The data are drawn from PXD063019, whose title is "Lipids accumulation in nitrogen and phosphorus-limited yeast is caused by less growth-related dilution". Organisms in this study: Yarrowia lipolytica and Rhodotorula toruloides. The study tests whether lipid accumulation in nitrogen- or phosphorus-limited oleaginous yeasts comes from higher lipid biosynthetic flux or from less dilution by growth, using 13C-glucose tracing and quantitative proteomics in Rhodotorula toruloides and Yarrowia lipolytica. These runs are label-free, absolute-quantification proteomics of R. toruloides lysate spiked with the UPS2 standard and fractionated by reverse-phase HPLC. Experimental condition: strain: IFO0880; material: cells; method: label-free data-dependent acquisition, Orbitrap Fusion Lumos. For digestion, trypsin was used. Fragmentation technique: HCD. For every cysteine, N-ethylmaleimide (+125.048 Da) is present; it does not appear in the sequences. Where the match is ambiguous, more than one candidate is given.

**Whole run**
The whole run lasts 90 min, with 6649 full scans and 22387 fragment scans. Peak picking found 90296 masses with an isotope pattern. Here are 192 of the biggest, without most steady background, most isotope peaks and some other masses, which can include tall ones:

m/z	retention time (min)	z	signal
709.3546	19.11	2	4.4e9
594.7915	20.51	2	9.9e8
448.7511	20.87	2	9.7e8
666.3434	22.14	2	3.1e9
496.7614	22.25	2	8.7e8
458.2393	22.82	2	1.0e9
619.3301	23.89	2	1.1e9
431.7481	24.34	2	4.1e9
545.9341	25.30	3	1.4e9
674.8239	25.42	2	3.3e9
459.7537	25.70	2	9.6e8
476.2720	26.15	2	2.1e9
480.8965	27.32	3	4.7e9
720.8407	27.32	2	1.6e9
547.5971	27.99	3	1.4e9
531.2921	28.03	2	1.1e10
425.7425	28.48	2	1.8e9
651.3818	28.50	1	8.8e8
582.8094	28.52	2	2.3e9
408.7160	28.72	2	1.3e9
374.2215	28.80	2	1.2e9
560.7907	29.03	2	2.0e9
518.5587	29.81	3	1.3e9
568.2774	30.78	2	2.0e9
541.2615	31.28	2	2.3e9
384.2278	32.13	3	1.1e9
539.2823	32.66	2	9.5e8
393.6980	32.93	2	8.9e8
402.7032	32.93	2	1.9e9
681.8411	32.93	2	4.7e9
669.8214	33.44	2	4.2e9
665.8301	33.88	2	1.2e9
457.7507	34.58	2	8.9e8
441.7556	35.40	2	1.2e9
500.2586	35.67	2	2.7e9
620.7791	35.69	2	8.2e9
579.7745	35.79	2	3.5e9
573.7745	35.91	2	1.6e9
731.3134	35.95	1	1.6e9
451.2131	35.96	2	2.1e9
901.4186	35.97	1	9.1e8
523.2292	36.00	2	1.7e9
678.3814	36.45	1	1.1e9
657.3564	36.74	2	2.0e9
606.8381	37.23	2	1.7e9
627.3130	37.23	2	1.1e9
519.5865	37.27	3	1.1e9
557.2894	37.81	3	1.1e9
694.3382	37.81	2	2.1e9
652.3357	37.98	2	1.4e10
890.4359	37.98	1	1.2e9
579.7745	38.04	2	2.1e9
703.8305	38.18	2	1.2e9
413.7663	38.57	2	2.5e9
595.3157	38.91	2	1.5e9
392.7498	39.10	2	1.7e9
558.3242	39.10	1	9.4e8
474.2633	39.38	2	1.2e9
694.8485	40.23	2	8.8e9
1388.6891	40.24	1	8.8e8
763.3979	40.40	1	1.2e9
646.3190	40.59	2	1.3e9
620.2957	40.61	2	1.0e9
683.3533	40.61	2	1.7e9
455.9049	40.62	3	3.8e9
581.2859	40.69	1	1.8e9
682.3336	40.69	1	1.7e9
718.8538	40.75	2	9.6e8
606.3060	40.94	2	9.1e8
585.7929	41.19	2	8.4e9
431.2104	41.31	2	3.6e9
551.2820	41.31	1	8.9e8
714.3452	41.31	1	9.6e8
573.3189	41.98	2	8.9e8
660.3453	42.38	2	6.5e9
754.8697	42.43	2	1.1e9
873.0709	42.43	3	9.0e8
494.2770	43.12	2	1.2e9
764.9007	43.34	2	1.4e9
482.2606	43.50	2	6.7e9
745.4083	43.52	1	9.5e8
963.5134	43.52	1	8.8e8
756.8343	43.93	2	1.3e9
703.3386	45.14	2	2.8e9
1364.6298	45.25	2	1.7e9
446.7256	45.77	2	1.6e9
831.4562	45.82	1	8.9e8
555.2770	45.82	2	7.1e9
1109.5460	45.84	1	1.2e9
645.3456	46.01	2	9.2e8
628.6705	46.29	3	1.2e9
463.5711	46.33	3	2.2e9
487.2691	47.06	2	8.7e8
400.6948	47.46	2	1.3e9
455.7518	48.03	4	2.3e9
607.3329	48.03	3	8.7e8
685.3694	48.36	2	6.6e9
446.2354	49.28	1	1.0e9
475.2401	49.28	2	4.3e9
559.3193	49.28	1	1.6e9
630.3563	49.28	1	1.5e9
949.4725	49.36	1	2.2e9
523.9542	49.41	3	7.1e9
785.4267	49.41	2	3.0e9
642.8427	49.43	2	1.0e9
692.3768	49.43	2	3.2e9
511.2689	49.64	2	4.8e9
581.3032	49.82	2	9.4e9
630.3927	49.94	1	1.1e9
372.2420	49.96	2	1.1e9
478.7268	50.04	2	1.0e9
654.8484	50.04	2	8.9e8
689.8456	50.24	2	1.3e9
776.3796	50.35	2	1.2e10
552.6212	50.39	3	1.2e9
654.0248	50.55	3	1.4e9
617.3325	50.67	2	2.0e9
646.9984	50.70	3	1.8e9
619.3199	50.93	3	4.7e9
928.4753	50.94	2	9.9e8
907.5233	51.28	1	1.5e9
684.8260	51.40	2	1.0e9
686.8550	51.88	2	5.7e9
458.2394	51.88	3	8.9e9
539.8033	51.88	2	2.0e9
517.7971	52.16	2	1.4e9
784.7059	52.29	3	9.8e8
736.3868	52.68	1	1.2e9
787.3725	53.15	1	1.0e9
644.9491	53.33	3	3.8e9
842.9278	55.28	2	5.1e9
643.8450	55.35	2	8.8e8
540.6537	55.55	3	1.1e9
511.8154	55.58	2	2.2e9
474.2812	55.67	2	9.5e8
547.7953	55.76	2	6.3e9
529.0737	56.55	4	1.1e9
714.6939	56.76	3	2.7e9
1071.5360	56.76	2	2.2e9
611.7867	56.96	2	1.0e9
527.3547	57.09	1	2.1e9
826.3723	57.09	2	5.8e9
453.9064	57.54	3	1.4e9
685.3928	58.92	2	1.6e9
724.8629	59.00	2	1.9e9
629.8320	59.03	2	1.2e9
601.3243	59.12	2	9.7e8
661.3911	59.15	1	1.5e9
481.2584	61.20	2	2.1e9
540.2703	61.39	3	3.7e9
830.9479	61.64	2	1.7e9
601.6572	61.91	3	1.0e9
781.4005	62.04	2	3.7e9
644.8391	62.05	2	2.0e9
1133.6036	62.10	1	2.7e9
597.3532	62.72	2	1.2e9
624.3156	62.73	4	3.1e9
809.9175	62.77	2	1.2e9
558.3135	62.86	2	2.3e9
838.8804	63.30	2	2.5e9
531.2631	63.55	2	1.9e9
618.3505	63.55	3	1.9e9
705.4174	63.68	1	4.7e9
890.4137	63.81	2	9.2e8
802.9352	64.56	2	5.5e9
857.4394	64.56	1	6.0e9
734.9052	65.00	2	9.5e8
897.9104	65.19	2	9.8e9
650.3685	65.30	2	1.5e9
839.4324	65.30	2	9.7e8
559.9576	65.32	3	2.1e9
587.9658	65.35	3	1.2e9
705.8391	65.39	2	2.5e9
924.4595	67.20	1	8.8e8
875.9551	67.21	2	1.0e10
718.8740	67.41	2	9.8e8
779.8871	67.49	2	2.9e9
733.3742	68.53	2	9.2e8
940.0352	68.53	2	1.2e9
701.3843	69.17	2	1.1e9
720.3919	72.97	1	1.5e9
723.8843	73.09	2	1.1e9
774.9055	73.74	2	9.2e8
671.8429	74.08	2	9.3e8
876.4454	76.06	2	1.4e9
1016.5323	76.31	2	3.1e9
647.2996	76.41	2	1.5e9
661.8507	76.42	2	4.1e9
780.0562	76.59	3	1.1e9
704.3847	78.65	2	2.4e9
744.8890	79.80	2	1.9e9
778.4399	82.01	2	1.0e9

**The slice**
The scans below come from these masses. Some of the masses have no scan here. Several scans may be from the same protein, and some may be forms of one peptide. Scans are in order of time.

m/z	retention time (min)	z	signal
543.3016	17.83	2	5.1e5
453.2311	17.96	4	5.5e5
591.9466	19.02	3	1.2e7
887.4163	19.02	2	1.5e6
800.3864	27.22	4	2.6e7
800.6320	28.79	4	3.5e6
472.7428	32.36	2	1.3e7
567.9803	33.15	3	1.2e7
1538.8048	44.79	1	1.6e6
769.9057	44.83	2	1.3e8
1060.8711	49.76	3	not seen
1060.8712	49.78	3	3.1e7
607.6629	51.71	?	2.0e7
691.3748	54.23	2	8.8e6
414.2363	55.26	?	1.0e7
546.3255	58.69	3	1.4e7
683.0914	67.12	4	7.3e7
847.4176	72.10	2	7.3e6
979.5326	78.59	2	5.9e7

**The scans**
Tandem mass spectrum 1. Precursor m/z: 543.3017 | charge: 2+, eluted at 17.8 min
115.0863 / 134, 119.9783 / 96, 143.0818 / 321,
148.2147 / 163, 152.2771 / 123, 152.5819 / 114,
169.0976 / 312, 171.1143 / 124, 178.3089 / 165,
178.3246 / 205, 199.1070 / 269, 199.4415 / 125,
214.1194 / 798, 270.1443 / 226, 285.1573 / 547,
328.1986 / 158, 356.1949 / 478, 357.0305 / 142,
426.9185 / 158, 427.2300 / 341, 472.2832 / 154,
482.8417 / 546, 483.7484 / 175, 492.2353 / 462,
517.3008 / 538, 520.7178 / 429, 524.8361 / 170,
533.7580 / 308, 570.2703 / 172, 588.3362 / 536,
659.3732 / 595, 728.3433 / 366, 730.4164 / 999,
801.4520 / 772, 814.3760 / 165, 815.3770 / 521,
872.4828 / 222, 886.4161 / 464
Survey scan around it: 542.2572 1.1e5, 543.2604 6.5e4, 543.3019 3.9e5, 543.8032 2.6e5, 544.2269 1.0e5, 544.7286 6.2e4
Peak assignments: 115.0863: a2 | 143.0818: b2 | 169.0976: int AP | 214.1194: b3 | 270.1443: int PAT | 285.1573: b4 | 328.1986: a5 | 356.1949: b5 | 427.2300: b6 | 517.3008: y5 | 588.3362: y6 | 659.3732: y7 | 730.4164: y8 | 801.4520: y9 | 872.4828: y10
Best match: AAAAAAAAPATTK
Assignment confidence: 99%
Next best: none
From: Uncharacterized protein (AAT19DRAFT_15078, A0A2T0A9N0)

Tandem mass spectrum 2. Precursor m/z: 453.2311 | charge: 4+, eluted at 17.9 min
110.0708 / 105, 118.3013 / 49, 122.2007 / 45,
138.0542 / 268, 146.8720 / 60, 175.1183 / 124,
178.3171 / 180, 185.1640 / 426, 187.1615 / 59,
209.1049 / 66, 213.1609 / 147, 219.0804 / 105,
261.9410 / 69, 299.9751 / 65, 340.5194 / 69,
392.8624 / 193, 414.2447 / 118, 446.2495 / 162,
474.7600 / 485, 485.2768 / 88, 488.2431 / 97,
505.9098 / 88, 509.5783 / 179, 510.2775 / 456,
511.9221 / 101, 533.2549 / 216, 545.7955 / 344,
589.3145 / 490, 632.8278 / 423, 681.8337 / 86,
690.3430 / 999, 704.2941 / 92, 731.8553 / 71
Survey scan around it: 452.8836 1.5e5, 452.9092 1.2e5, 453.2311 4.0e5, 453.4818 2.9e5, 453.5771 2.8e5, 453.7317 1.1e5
Peak assignments: 110.0708: imm H | 175.1183: y1 | 185.1640: a2 | 213.1609: b2 | 219.0804: int AM[+15.9949] | 340.5194: y9³⁺ | 446.2495: y7²⁺ | 474.7600: y8²⁺ | 509.5783: y14³⁺ | 510.2775: y9²⁺ | 533.2549: y15³⁺ | 545.7955: y10²⁺ | 589.3145: y11²⁺ | 632.8278: y12²⁺ | 681.8337: y13-NH3²⁺ | 690.3430: y13²⁺
Best match: VLAM[+15.9949]DSSAAGPHRPTQR
Assignment confidence: 99%
Next best: none
From: Aurora kinase (FGENESH: predicted gene_11.127, A0A0K3CMU6)

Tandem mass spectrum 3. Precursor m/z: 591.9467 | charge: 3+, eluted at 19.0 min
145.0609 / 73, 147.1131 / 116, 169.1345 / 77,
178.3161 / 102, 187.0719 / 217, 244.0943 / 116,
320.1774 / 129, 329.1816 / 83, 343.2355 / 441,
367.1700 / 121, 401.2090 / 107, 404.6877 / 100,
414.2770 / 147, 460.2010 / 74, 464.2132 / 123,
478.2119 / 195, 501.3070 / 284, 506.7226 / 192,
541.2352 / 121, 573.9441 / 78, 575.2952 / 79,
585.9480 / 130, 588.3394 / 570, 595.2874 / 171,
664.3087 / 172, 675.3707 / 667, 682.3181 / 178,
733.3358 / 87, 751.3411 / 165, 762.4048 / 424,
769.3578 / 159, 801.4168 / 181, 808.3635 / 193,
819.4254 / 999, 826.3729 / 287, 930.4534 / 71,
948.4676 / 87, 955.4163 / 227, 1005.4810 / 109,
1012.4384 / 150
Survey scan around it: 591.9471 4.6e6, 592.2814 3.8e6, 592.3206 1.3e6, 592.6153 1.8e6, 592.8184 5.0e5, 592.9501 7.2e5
Peak assignments: 145.0609: int SG | 147.1131: y1 | 187.0719: int GE | 244.0943: int GEG | 329.1816: y7-H2O²⁺ | 343.2355: y3 | 401.2090: y9-H2O²⁺ | 404.6877: b9-H2O²⁺ | 414.2770: y4 | 478.2119: b10²⁺ | 501.3070: y5 | 506.7226: b11²⁺ | 541.2352: b12-H2O²⁺ | 585.9480: parent-H2O³⁺ | 588.3394: y6 | 595.2874: b6 | 664.3087: b7-H2O | 675.3707: y7 | 682.3181: b7 | 751.3411: b8-H2O | 762.4048: y8 | 769.3578: b8 | 801.4168: y9-H2O | 808.3635: b9-H2O | 819.4254: y9 | 826.3729: b9 | 930.4534: y10-H2O | 948.4676: y10 | 955.4163: b10 | 1005.4810: y11 | 1012.4384: b11
Best match: LN[+0.9840]HSAASSGEGSSSSAPVK
Assignment confidence: 90%
Next best: none
From: BY PROTMAP: gi|472586035|gb|EMS23577.1| nuclear GTP-binding protein [Rhodosporidium toruloides NP11] gi|647395562|emb|CDR37075.1| RHTO0S02e10440g1_1 [Rhodosporidium toruloides] (FGENESH: predicted gene_1.121, A0A0K3C720)

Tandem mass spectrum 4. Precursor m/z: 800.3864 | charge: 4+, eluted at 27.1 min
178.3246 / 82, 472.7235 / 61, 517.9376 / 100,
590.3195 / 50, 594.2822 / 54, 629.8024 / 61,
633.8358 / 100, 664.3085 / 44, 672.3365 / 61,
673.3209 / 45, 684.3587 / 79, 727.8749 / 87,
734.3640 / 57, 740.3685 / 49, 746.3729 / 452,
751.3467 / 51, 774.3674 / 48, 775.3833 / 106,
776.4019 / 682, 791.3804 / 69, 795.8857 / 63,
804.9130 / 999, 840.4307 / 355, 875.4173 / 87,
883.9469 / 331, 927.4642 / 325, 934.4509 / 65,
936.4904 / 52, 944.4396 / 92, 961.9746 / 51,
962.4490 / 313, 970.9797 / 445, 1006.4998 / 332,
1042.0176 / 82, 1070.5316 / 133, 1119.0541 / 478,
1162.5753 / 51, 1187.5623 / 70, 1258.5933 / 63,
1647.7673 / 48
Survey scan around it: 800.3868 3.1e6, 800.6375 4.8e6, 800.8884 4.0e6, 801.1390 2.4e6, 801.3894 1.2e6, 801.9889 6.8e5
Peak assignments: 472.7235: b11-H2O²⁺ | 517.9376: y15³⁺ | 590.3195: y11²⁺ | 594.2822: b14²⁺ | 629.8024: b15²⁺ | 633.8358: y12²⁺ | 664.3085: b16-H2O²⁺ | 673.3209: b16²⁺ | 684.3587: y13²⁺ | 727.8749: y14²⁺ | 746.3729: y24³⁺ | 751.3467: b18-H2O²⁺ | 774.3674: b9 | 775.3833: y25³⁺ | 776.4019: y15²⁺ | 795.8857: parent-H2O⁴⁺ | 804.9130: y16²⁺ | 840.4307: y17²⁺ | 875.4173: b10 | 883.9469: y18²⁺ | 927.4642: y19²⁺ | 934.4509: a11 | 936.4904: y9 | 944.4396: b11-H2O | 961.9746: y20-H2O²⁺ | 962.4490: b11 | 970.9797: y20²⁺ | 1006.4998: y21²⁺ | 1042.0176: y22²⁺ | 1070.5316: y23²⁺ | 1119.0541: y24²⁺ | 1162.5753: y25²⁺ | 1187.5623: b14 | 1258.5933: b15 | 1647.7673: b20
Best match: FRGGGANGGTSPGAASSSAGPSTSSRPPQPSAPSR
Assignment confidence: 99%
Next best: none
From: Aurora kinase (FGENESH: predicted gene_11.127, A0A0K3CMU6)

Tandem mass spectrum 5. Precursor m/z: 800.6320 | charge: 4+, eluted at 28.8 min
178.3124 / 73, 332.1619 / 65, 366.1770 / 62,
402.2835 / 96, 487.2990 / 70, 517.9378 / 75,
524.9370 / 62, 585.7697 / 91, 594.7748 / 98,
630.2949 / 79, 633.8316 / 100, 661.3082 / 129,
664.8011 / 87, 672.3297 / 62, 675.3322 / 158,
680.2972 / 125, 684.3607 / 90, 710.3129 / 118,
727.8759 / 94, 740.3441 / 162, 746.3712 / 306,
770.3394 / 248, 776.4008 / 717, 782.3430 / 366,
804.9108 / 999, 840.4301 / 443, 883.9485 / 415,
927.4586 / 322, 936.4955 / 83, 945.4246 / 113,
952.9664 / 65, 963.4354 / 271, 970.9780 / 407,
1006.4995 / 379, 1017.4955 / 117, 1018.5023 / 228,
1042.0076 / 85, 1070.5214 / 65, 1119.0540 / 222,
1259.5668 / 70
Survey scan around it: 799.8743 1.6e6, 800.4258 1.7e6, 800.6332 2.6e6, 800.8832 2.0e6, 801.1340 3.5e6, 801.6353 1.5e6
Against scan 4, this peptide measures about 0.98 Da heavier. Shared peaks include that scan's y18²⁺, y19²⁺, y20²⁺, y21²⁺, y22²⁺, y23²⁺, y24²⁺ and y24³⁺. Shifted by that mass, divided by the ion's charge: that scan's b11 to 963.4354, b14²⁺ to 594.7748, b15 to 1259.5668, b15²⁺ to 630.2949.
Peak assignments: 517.9378: y15³⁺ | 585.7697: b14-H2O²⁺ | 594.7748: b14²⁺ | 630.2949: b15²⁺ | 633.8316: y12²⁺ | 661.3082: b7 | 664.8011: b16-H2O²⁺ | 684.3607: y13²⁺ | 727.8759: y14²⁺ | 746.3712: y24³⁺ | 776.4008: y15²⁺ | 804.9108: y16²⁺ | 840.4301: y17²⁺ | 883.9485: y18²⁺ | 927.4586: y19²⁺ | 936.4955: y9 | 945.4246: b11-H2O | 963.4354: b11 | 970.9780: y20²⁺ | 1006.4995: y21²⁺ | 1042.0076: y22²⁺ | 1070.5214: y23²⁺ | 1119.0540: y24²⁺ | 1259.5668: b15
Best match: FRGGGAN[+0.9840]GGTSPGAASSSAGPSTSSRPPQPSAPSR
Assignment confidence: 80%
Next best: none
From: Aurora kinase (FGENESH: predicted gene_11.127, A0A0K3CMU6), if the peptide is right

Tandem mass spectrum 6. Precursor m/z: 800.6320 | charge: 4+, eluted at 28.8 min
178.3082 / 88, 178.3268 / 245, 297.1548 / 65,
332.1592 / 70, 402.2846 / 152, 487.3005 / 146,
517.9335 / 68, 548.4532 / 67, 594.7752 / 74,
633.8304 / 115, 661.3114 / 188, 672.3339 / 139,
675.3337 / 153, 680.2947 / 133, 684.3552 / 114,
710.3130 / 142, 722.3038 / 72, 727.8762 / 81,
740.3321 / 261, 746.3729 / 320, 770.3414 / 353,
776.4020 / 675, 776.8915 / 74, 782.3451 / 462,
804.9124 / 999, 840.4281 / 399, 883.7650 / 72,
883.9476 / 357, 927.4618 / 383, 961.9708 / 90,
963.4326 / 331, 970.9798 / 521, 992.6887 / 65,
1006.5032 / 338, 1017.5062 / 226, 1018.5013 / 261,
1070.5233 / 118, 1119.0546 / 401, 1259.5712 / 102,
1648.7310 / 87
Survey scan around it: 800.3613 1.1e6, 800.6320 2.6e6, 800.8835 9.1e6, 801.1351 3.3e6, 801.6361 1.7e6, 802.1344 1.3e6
Compared with scan 4, the neutral mass is about 0.98 Da heavier. The peaks in common include that scan's y17²⁺, y18²⁺, y19²⁺, y20²⁺, y21²⁺, y23²⁺, y24²⁺ and y24³⁺. Moved by the same mass, divided by the ion's charge: that scan's b11 to 963.4326, b14²⁺ to 594.7752, b15 to 1259.5712, b20 to 1648.7310.
Peak assignments: 297.1548: int PGAA | 517.9335: y15³⁺ | 594.7752: b14²⁺ | 633.8304: y12²⁺ | 661.3114: b7 | 684.3552: y13²⁺ | 727.8762: y14²⁺ | 746.3729: y24³⁺ | 776.4020: y15²⁺ | 804.9124: y16²⁺ | 840.4281: y17²⁺ | 883.9476: y18²⁺ | 927.4618: y19²⁺ | 961.9708: y20-H2O²⁺ | 963.4326: b11 | 970.9798: y20²⁺ | 1006.5032: y21²⁺ | 1070.5233: y23²⁺ | 1119.0546: y24²⁺ | 1259.5712: b15 | 1648.7310: b20
Best match: FRGGGAN[+0.9840]GGTSPGAASSSAGPSTSSRPPQPSAPSR
Assignment confidence: 80%
Next best: none
From: Aurora kinase (FGENESH: predicted gene_11.127, A0A0K3CMU6), if the peptide is right

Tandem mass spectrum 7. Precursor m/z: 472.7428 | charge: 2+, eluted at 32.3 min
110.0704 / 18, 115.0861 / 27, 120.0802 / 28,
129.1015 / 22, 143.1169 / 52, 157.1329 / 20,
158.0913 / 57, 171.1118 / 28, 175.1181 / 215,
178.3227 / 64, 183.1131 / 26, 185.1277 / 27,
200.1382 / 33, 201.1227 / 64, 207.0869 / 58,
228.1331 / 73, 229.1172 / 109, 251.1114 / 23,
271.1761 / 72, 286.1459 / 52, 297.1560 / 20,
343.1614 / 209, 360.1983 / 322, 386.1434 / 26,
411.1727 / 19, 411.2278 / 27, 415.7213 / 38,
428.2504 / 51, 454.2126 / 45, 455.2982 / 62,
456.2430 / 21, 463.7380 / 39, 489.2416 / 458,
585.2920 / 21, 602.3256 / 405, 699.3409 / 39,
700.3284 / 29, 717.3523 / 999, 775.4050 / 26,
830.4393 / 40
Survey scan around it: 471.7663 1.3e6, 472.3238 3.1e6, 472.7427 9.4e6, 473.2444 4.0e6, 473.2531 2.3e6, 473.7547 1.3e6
Peak assignments: 143.1169: int GI-CO | 158.0913: y1-NH3 | 171.1118: int GI | 175.1181: y1 | 200.1382: a3 | 201.1227: int ID-CO | 228.1331: b3 | 229.1172: int ID | 343.1614: b4 | 360.1983: y3 | 415.7213: y7²⁺ | 428.2504: a5 | 456.2430: b5 | 463.7380: parent-H2O²⁺ | 489.2416: y4 | 585.2920: b6 | 602.3256: y5 | 699.3409: y6-H2O | 700.3284: y6-NH3 | 717.3523: y6 | 830.4393: y7
Best match: GGIDLEGQR
Assignment confidence: 99%
Next best: none
From: Phosphatidate cytidylyltransferase, mitochondrial (FGENESH: predicted gene_15.221, A0A0K3CN70)

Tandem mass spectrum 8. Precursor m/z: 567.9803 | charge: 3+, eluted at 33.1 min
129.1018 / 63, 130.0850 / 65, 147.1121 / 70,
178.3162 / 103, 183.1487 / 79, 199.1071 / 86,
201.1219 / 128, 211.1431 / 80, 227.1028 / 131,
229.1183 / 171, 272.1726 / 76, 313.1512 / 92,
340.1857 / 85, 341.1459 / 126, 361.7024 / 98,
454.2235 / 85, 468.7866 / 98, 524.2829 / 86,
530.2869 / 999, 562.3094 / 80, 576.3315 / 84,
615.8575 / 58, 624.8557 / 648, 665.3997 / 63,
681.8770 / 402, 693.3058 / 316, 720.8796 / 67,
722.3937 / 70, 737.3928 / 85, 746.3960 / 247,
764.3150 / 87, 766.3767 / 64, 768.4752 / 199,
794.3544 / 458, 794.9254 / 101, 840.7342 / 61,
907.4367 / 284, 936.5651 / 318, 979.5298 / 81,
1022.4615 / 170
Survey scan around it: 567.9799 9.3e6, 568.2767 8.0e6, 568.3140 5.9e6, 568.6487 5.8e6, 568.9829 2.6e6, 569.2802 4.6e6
Peak assignments: 129.1018: y1-H2O | 130.0850: y1-NH3 | 147.1121: y1 | 183.1487: a2 | 199.1071: int PT | 201.1219: y2-NH3 | 211.1431: b2 | 227.1028: int PE | 313.1512: int NPT | 340.1857: b3 | 341.1459: int PEN | 454.2235: b4 | 468.7866: y9²⁺ | 530.2869: y15³⁺ | 562.3094: parent-NH3³⁺ | 576.3315: y11²⁺ | 615.8575: y12-H2O²⁺ | 624.8557: y12²⁺ | 681.8770: y13²⁺ | 737.3928: y14-H2O²⁺ | 746.3960: y14²⁺ | 766.3767: b7 | 768.4752: y7 | 794.9254: y15²⁺ | 936.5651: y9
Best match: LPENPTNPAPRPVTAK
Assignment confidence: 99%
Next best: none
From: RHTO0S14e04214g1_1 (RHTO0S_14e04214g, A0A061BC12)
Likely co-fragmented peptide: LDITSQTDDK, charge 2, m/z 568.28; its peaks: 229.1183: b2 | 693.3058: y6 | 794.3544: y7 | 907.4367: y8 | 1022.4615: y9

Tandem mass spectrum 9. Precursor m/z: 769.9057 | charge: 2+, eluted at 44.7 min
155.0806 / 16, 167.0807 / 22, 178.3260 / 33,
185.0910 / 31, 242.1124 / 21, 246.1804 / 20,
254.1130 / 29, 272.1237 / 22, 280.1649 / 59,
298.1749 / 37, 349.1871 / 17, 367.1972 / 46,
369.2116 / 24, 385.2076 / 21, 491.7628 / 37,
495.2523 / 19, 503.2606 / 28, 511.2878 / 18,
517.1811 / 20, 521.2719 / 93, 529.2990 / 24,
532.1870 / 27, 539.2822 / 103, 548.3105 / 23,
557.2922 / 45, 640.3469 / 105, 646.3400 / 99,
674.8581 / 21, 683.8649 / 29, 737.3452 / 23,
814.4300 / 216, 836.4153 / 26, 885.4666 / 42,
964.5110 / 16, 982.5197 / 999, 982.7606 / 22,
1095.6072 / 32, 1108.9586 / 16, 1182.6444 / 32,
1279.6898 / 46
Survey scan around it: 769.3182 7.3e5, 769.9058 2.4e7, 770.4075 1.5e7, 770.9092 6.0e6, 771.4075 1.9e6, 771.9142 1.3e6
Peak assignments: 155.0806: b2-H2O | 167.0807: int SP-H2O | 185.0910: int SP | 242.1124: b3-H2O | 246.1804: y2 | 254.1130: int SPS-H2O | 272.1237: int SPS | 280.1649: int PSL-H2O | 298.1749: int PSL | 369.2116: int SLPA | 385.2076: int SPSL | 491.7628: y10²⁺ | 521.2719: int PAPAPS | 529.2990: a6 | 539.2822: b6-H2O | 548.3105: y11²⁺ | 557.2922: b6 | 640.3469: y13²⁺ | 646.3400: y6 | 674.8581: y14-H2O²⁺ | 683.8649: y14²⁺ | 814.4300: y8 | 885.4666: y9 | 964.5110: y10-H2O | 982.5197: y10 | 1095.6072: y11 | 1182.6444: y12 | 1279.6898: y13
Best match: ATSPSLPAPAPSSEVK
Assignment confidence: 99%
Next best: none
From: Phosphatidate cytidylyltransferase, mitochondrial (FGENESH: predicted gene_15.221, A0A0K3CN70)

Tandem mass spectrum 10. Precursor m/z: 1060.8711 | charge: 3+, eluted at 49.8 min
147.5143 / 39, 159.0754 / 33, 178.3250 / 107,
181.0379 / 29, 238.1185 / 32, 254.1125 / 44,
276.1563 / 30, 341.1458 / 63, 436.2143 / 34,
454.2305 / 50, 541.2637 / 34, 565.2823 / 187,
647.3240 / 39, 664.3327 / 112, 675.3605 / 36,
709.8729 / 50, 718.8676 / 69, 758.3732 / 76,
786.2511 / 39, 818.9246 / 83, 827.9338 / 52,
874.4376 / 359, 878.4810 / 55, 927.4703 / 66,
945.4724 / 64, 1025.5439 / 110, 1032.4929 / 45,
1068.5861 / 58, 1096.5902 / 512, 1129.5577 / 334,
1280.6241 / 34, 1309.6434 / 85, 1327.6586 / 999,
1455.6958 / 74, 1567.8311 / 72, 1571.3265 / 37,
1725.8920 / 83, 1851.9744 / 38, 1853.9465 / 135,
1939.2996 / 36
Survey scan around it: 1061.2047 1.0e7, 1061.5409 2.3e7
Peak assignments: 159.0754: int SA | 454.2305: int PTPSA | 565.2823: y11²⁺ | 664.3327: y13²⁺ | 718.8676: b15-H2O²⁺ | 818.9246: b17-H2O²⁺ | 827.9338: b17²⁺ | 874.4376: y8 | 927.4703: b19²⁺ | 945.4724: y9 | 1025.5439: b10 | 1032.4929: y10 | 1068.5861: a11 | 1096.5902: b11 | 1129.5577: y11 | 1309.6434: y13-H2O | 1327.6586: y13 | 1567.8311: b16 | 1725.8920: b18 | 1853.9465: b19
Best match: FAPIRPSNAAAPSSSLSAQPTPSAPSSSNINR
Assignment confidence: 90%
Next best: none
From: Aurora kinase (FGENESH: predicted gene_11.127, A0A0K3CMU6)

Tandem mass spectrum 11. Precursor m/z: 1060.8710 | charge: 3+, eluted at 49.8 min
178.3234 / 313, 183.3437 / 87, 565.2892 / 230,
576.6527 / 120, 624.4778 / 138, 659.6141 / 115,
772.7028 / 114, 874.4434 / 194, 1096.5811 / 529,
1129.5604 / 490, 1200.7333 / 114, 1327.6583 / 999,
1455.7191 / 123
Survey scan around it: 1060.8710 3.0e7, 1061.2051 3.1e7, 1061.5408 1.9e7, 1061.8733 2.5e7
Same precursor as scan 10 and at about the same time. Shared peaks include scan 10's b11, y8, y11, y11²⁺ and y13.
Peak assignments: 565.2892: y11²⁺ | 874.4434: y8 | 1096.5811: b11 | 1129.5604: y11 | 1327.6583: y13 | 1455.7191: y14
Best match: FAPIRPSNAAAPSSSLSAQPTPSAPSSSNINR
Assignment confidence: 60%
Next best: none
From: Aurora kinase (FGENESH: predicted gene_11.127, A0A0K3CMU6), if the peptide is right

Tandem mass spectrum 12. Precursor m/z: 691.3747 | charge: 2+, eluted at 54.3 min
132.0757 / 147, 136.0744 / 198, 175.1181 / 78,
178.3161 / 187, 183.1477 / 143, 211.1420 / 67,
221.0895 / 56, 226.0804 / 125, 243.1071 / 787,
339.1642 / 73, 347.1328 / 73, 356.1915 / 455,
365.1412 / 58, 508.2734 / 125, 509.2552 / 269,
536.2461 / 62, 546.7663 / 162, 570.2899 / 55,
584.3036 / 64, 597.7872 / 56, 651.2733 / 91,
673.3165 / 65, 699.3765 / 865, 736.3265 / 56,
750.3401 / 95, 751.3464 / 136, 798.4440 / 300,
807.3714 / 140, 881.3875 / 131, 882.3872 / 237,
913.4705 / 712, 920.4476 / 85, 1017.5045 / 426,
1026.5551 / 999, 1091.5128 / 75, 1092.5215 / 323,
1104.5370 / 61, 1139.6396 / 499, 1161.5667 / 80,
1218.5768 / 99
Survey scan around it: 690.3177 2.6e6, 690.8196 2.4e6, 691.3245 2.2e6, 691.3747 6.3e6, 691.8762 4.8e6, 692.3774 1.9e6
Peak assignments: 175.1181: y1 | 226.0804: b2-NH3 | 243.1071: b2 | 339.1642: b3-NH3 | 356.1915: b3 | 584.3036: b5 | 699.3765: y6 | 798.4440: y7 | 913.4705: y8 | 1026.5551: y9 | 1139.6396: y10
Best match: NQIIDVPAEVQR
Assignment confidence: 99%
Next best: none
From: Phosphatidate cytidylyltransferase, mitochondrial (FGENESH: predicted gene_15.221, A0A0K3CN70)
Likely co-fragmented peptide: SSNPIMVDMETR, charge 2, m/z 690.32; its peaks: 536.2461: y4 | 651.2733: y5 | 750.3401: y6 | 881.3875: y7 | 1091.5128: y9

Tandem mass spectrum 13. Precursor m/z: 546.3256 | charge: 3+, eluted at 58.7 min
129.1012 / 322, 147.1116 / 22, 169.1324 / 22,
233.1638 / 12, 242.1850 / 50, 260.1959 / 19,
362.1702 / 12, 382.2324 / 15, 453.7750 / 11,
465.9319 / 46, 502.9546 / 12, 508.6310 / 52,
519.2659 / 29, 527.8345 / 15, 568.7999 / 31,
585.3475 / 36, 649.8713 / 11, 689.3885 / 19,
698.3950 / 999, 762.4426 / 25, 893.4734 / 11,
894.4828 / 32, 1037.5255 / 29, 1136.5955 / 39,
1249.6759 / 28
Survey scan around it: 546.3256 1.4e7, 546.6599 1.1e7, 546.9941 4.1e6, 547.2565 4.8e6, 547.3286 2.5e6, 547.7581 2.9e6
Peak assignments: 129.1012: y1-H2O | 147.1116: y1 | 242.1850: b2 | 260.1959: y2 | 465.9319: y12³⁺ | 508.6310: y13³⁺ | 527.8345: y9²⁺ | 585.3475: y10²⁺ | 649.8713: y11²⁺ | 689.3885: b12²⁺ | 698.3950: y12²⁺ | 762.4426: y13²⁺
Best match: IKPEDRLPLSEVLK
Assignment confidence: 99%
Next best: none
From: Aurora kinase (FGENESH: predicted gene_11.127, A0A0K3CMU6)

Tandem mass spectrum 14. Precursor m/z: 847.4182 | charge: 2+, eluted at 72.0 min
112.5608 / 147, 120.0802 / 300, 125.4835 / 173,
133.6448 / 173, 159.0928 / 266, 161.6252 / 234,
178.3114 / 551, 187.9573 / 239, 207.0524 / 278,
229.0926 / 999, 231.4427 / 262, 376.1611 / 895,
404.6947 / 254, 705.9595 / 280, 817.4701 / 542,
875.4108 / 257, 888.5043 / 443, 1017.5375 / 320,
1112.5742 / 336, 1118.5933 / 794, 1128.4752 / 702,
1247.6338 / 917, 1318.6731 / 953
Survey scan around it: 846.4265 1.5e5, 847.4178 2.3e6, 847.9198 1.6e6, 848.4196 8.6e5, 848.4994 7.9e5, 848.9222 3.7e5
Peak assignments: 120.0802: imm F | 229.0926: b2 | 376.1611: b3 | 817.4701: y7 | 888.5043: y8 | 1017.5375: y9 | 1118.5933: y10 | 1247.6338: y11 | 1318.6731: y12
Best match: NNFAETEASLDLLEK
Assignment confidence: 99%
Next best: none
From: Anp1-domain containing protein (FGENESH: predicted gene_10.108, A0A0K3CLU7)

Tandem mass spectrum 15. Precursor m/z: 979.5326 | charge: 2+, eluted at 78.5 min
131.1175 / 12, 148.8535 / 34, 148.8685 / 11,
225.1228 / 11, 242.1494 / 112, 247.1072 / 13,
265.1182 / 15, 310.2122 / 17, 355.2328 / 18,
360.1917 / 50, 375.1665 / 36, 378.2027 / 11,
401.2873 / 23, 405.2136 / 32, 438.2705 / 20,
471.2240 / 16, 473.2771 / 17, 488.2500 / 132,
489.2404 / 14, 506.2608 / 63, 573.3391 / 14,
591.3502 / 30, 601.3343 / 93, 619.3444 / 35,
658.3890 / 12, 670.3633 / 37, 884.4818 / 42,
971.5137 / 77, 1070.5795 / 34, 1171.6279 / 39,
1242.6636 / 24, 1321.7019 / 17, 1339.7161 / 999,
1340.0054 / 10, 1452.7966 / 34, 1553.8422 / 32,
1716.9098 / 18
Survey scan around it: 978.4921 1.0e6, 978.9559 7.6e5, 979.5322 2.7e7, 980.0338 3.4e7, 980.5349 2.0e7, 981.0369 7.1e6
Peak assignments: 225.1228: b2-NH3 | 242.1494: b2 | 247.1072: int YT-H2O | 265.1182: int YT | 360.1917: int YTI-H2O | 378.2027: int YTI | 401.2873: y3 | 405.2136: b3 | 488.2500: b4-H2O | 489.2404: b4-NH3 | 506.2608: b4 | 591.3502: a5 | 601.3343: b5-H2O | 619.3444: b5 | 658.3890: y6 | 670.3633: y13²⁺ | 884.4818: y8 | 971.5137: y9 | 1070.5795: y10 | 1171.6279: b11 | 1242.6636: y12 | 1321.7019: y13-H2O | 1339.7161: y13 | 1452.7966: y14 | 1553.8422: y15 | 1716.9098: y16
Best match: LQYTIPATVSPEAADLIR
Assignment confidence: 99%
Next best: none
From: Aurora kinase (FGENESH: predicted gene_11.127, A0A0K3CMU6)

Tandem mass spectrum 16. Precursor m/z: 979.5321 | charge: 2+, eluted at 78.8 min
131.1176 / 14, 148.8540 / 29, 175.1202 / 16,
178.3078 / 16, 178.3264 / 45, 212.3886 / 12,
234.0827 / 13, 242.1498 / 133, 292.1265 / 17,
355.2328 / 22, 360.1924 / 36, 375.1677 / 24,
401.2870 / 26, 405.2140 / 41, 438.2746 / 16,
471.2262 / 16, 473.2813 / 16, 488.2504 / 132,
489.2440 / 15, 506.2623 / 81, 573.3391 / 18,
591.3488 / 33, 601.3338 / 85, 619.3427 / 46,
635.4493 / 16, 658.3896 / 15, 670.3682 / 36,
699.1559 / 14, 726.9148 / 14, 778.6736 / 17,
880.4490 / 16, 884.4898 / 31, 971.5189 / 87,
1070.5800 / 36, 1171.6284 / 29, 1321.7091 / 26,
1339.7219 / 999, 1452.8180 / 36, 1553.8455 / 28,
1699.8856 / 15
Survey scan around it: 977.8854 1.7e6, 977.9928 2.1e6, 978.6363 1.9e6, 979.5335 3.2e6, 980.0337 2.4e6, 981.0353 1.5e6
Same precursor as scan 15 and at about the same time. The peaks in common include that scan's y6, y8, y9, y10, y13, y13²⁺, y14 and y15.
Peak assignments: 175.1202: y1 | 242.1498: b2 | 401.2870: y3 | 405.2140: b3 | 488.2504: b4-H2O | 489.2440: b4-NH3 | 506.2623: b4 | 591.3488: a5 | 601.3338: b5-H2O | 619.3427: b5 | 658.3896: y6 | 670.3682: y13²⁺ | 726.9148: y14²⁺ | 884.4898: y8 | 971.5189: y9 | 1070.5800: y10 | 1171.6284: b11 | 1321.7091: y13-H2O | 1339.7219: y13 | 1452.8180: y14 | 1553.8455: y15 | 1699.8856: y16-NH3
Best match: LQYTIPATVSPEAADLIR
Assignment confidence: 99%
Next best: none
From: Aurora kinase (FGENESH: predicted gene_11.127, A0A0K3CMU6)

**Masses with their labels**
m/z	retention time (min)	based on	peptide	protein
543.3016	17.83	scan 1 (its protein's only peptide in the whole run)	AAAAAAAAPATTK	Uncharacterized protein (A0A2T0A9N0) (rests on one peptide)
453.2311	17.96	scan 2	VLAM[+15.9949]DSSAAGPHRPTQR	Aurora kinase (A0A0K3CMU6)
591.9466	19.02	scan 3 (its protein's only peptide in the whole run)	LN[+0.9840]HSAASSGEGSSSSAPVK	BY PROTMAP: gi|472586035|gb|EMS23577.1| nuclear GTP-binding protein [Rhodosporidium toruloides NP11] gi|647395562|emb|CDR37075.1| RHTO0S02e10440g1_1 [Rhodosporidium toruloides] (A0A0K3C720) (rests on one peptide)
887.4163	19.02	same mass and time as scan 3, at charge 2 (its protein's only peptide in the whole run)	LN[+0.9840]HSAASSGEGSSSSAPVK	BY PROTMAP: gi|472586035|gb|EMS23577.1| nuclear GTP-binding protein [Rhodosporidium toruloides NP11] gi|647395562|emb|CDR37075.1| RHTO0S02e10440g1_1 [Rhodosporidium toruloides] (A0A0K3C720) (rests on one peptide)
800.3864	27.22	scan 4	FRGGGANGGTSPGAASSSAGPSTSSRPPQPSAPSR	Aurora kinase (A0A0K3CMU6)
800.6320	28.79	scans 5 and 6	FRGGGAN[+0.9840]GGTSPGAASSSAGPSTSSRPPQPSAPSR (uncertain)	Aurora kinase (A0A0K3CMU6), if the peptide is right
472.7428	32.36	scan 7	GGIDLEGQR	Phosphatidate cytidylyltransferase, mitochondrial (A0A0K3CN70)
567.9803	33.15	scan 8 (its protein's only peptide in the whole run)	LPENPTNPAPRPVTAK	RHTO0S14e04214g1_1 (A0A061BC12) (rests on one peptide)
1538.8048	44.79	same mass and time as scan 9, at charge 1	ATSPSLPAPAPSSEVK	Phosphatidate cytidylyltransferase, mitochondrial (A0A0K3CN70)
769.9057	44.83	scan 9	ATSPSLPAPAPSSEVK	Phosphatidate cytidylyltransferase, mitochondrial (A0A0K3CN70)
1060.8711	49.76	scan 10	FAPIRPSNAAAPSSSLSAQPTPSAPSSSNINR	Aurora kinase (A0A0K3CMU6)
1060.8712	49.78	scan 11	FAPIRPSNAAAPSSSLSAQPTPSAPSSSNINR (uncertain)	Aurora kinase (A0A0K3CMU6), if the peptide is right
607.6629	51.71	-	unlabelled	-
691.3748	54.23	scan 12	NQIIDVPAEVQR	Phosphatidate cytidylyltransferase, mitochondrial (A0A0K3CN70)
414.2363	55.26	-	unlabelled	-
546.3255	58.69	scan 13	IKPEDRLPLSEVLK	Aurora kinase (A0A0K3CMU6)
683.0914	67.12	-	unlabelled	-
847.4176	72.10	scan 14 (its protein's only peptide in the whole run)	NNFAETEASLDLLEK	Anp1-domain containing protein (A0A0K3CLU7) (rests on one peptide)
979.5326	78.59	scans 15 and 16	LQYTIPATVSPEAADLIR	Aurora kinase (A0A0K3CMU6)

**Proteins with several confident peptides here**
- Scans 2, 4, 10, 13, 15 and 16: 5 peptides of Aurora kinase (FGENESH: predicted gene_11.127, A0A0K3CMU6). These scans cover residues 44-75, 120-154, 206-222, 441-458 and 463-476 of its 504 residues. Scans 5, 6 and 11 may belong here too.
- Scans 7, 9 and 12: 3 peptides of Phosphatidate cytidylyltransferase, mitochondrial (FGENESH: predicted gene_15.221, A0A0K3CN70). These scans cover residues 134-145, 441-449 and 507-522 of its 524 residues.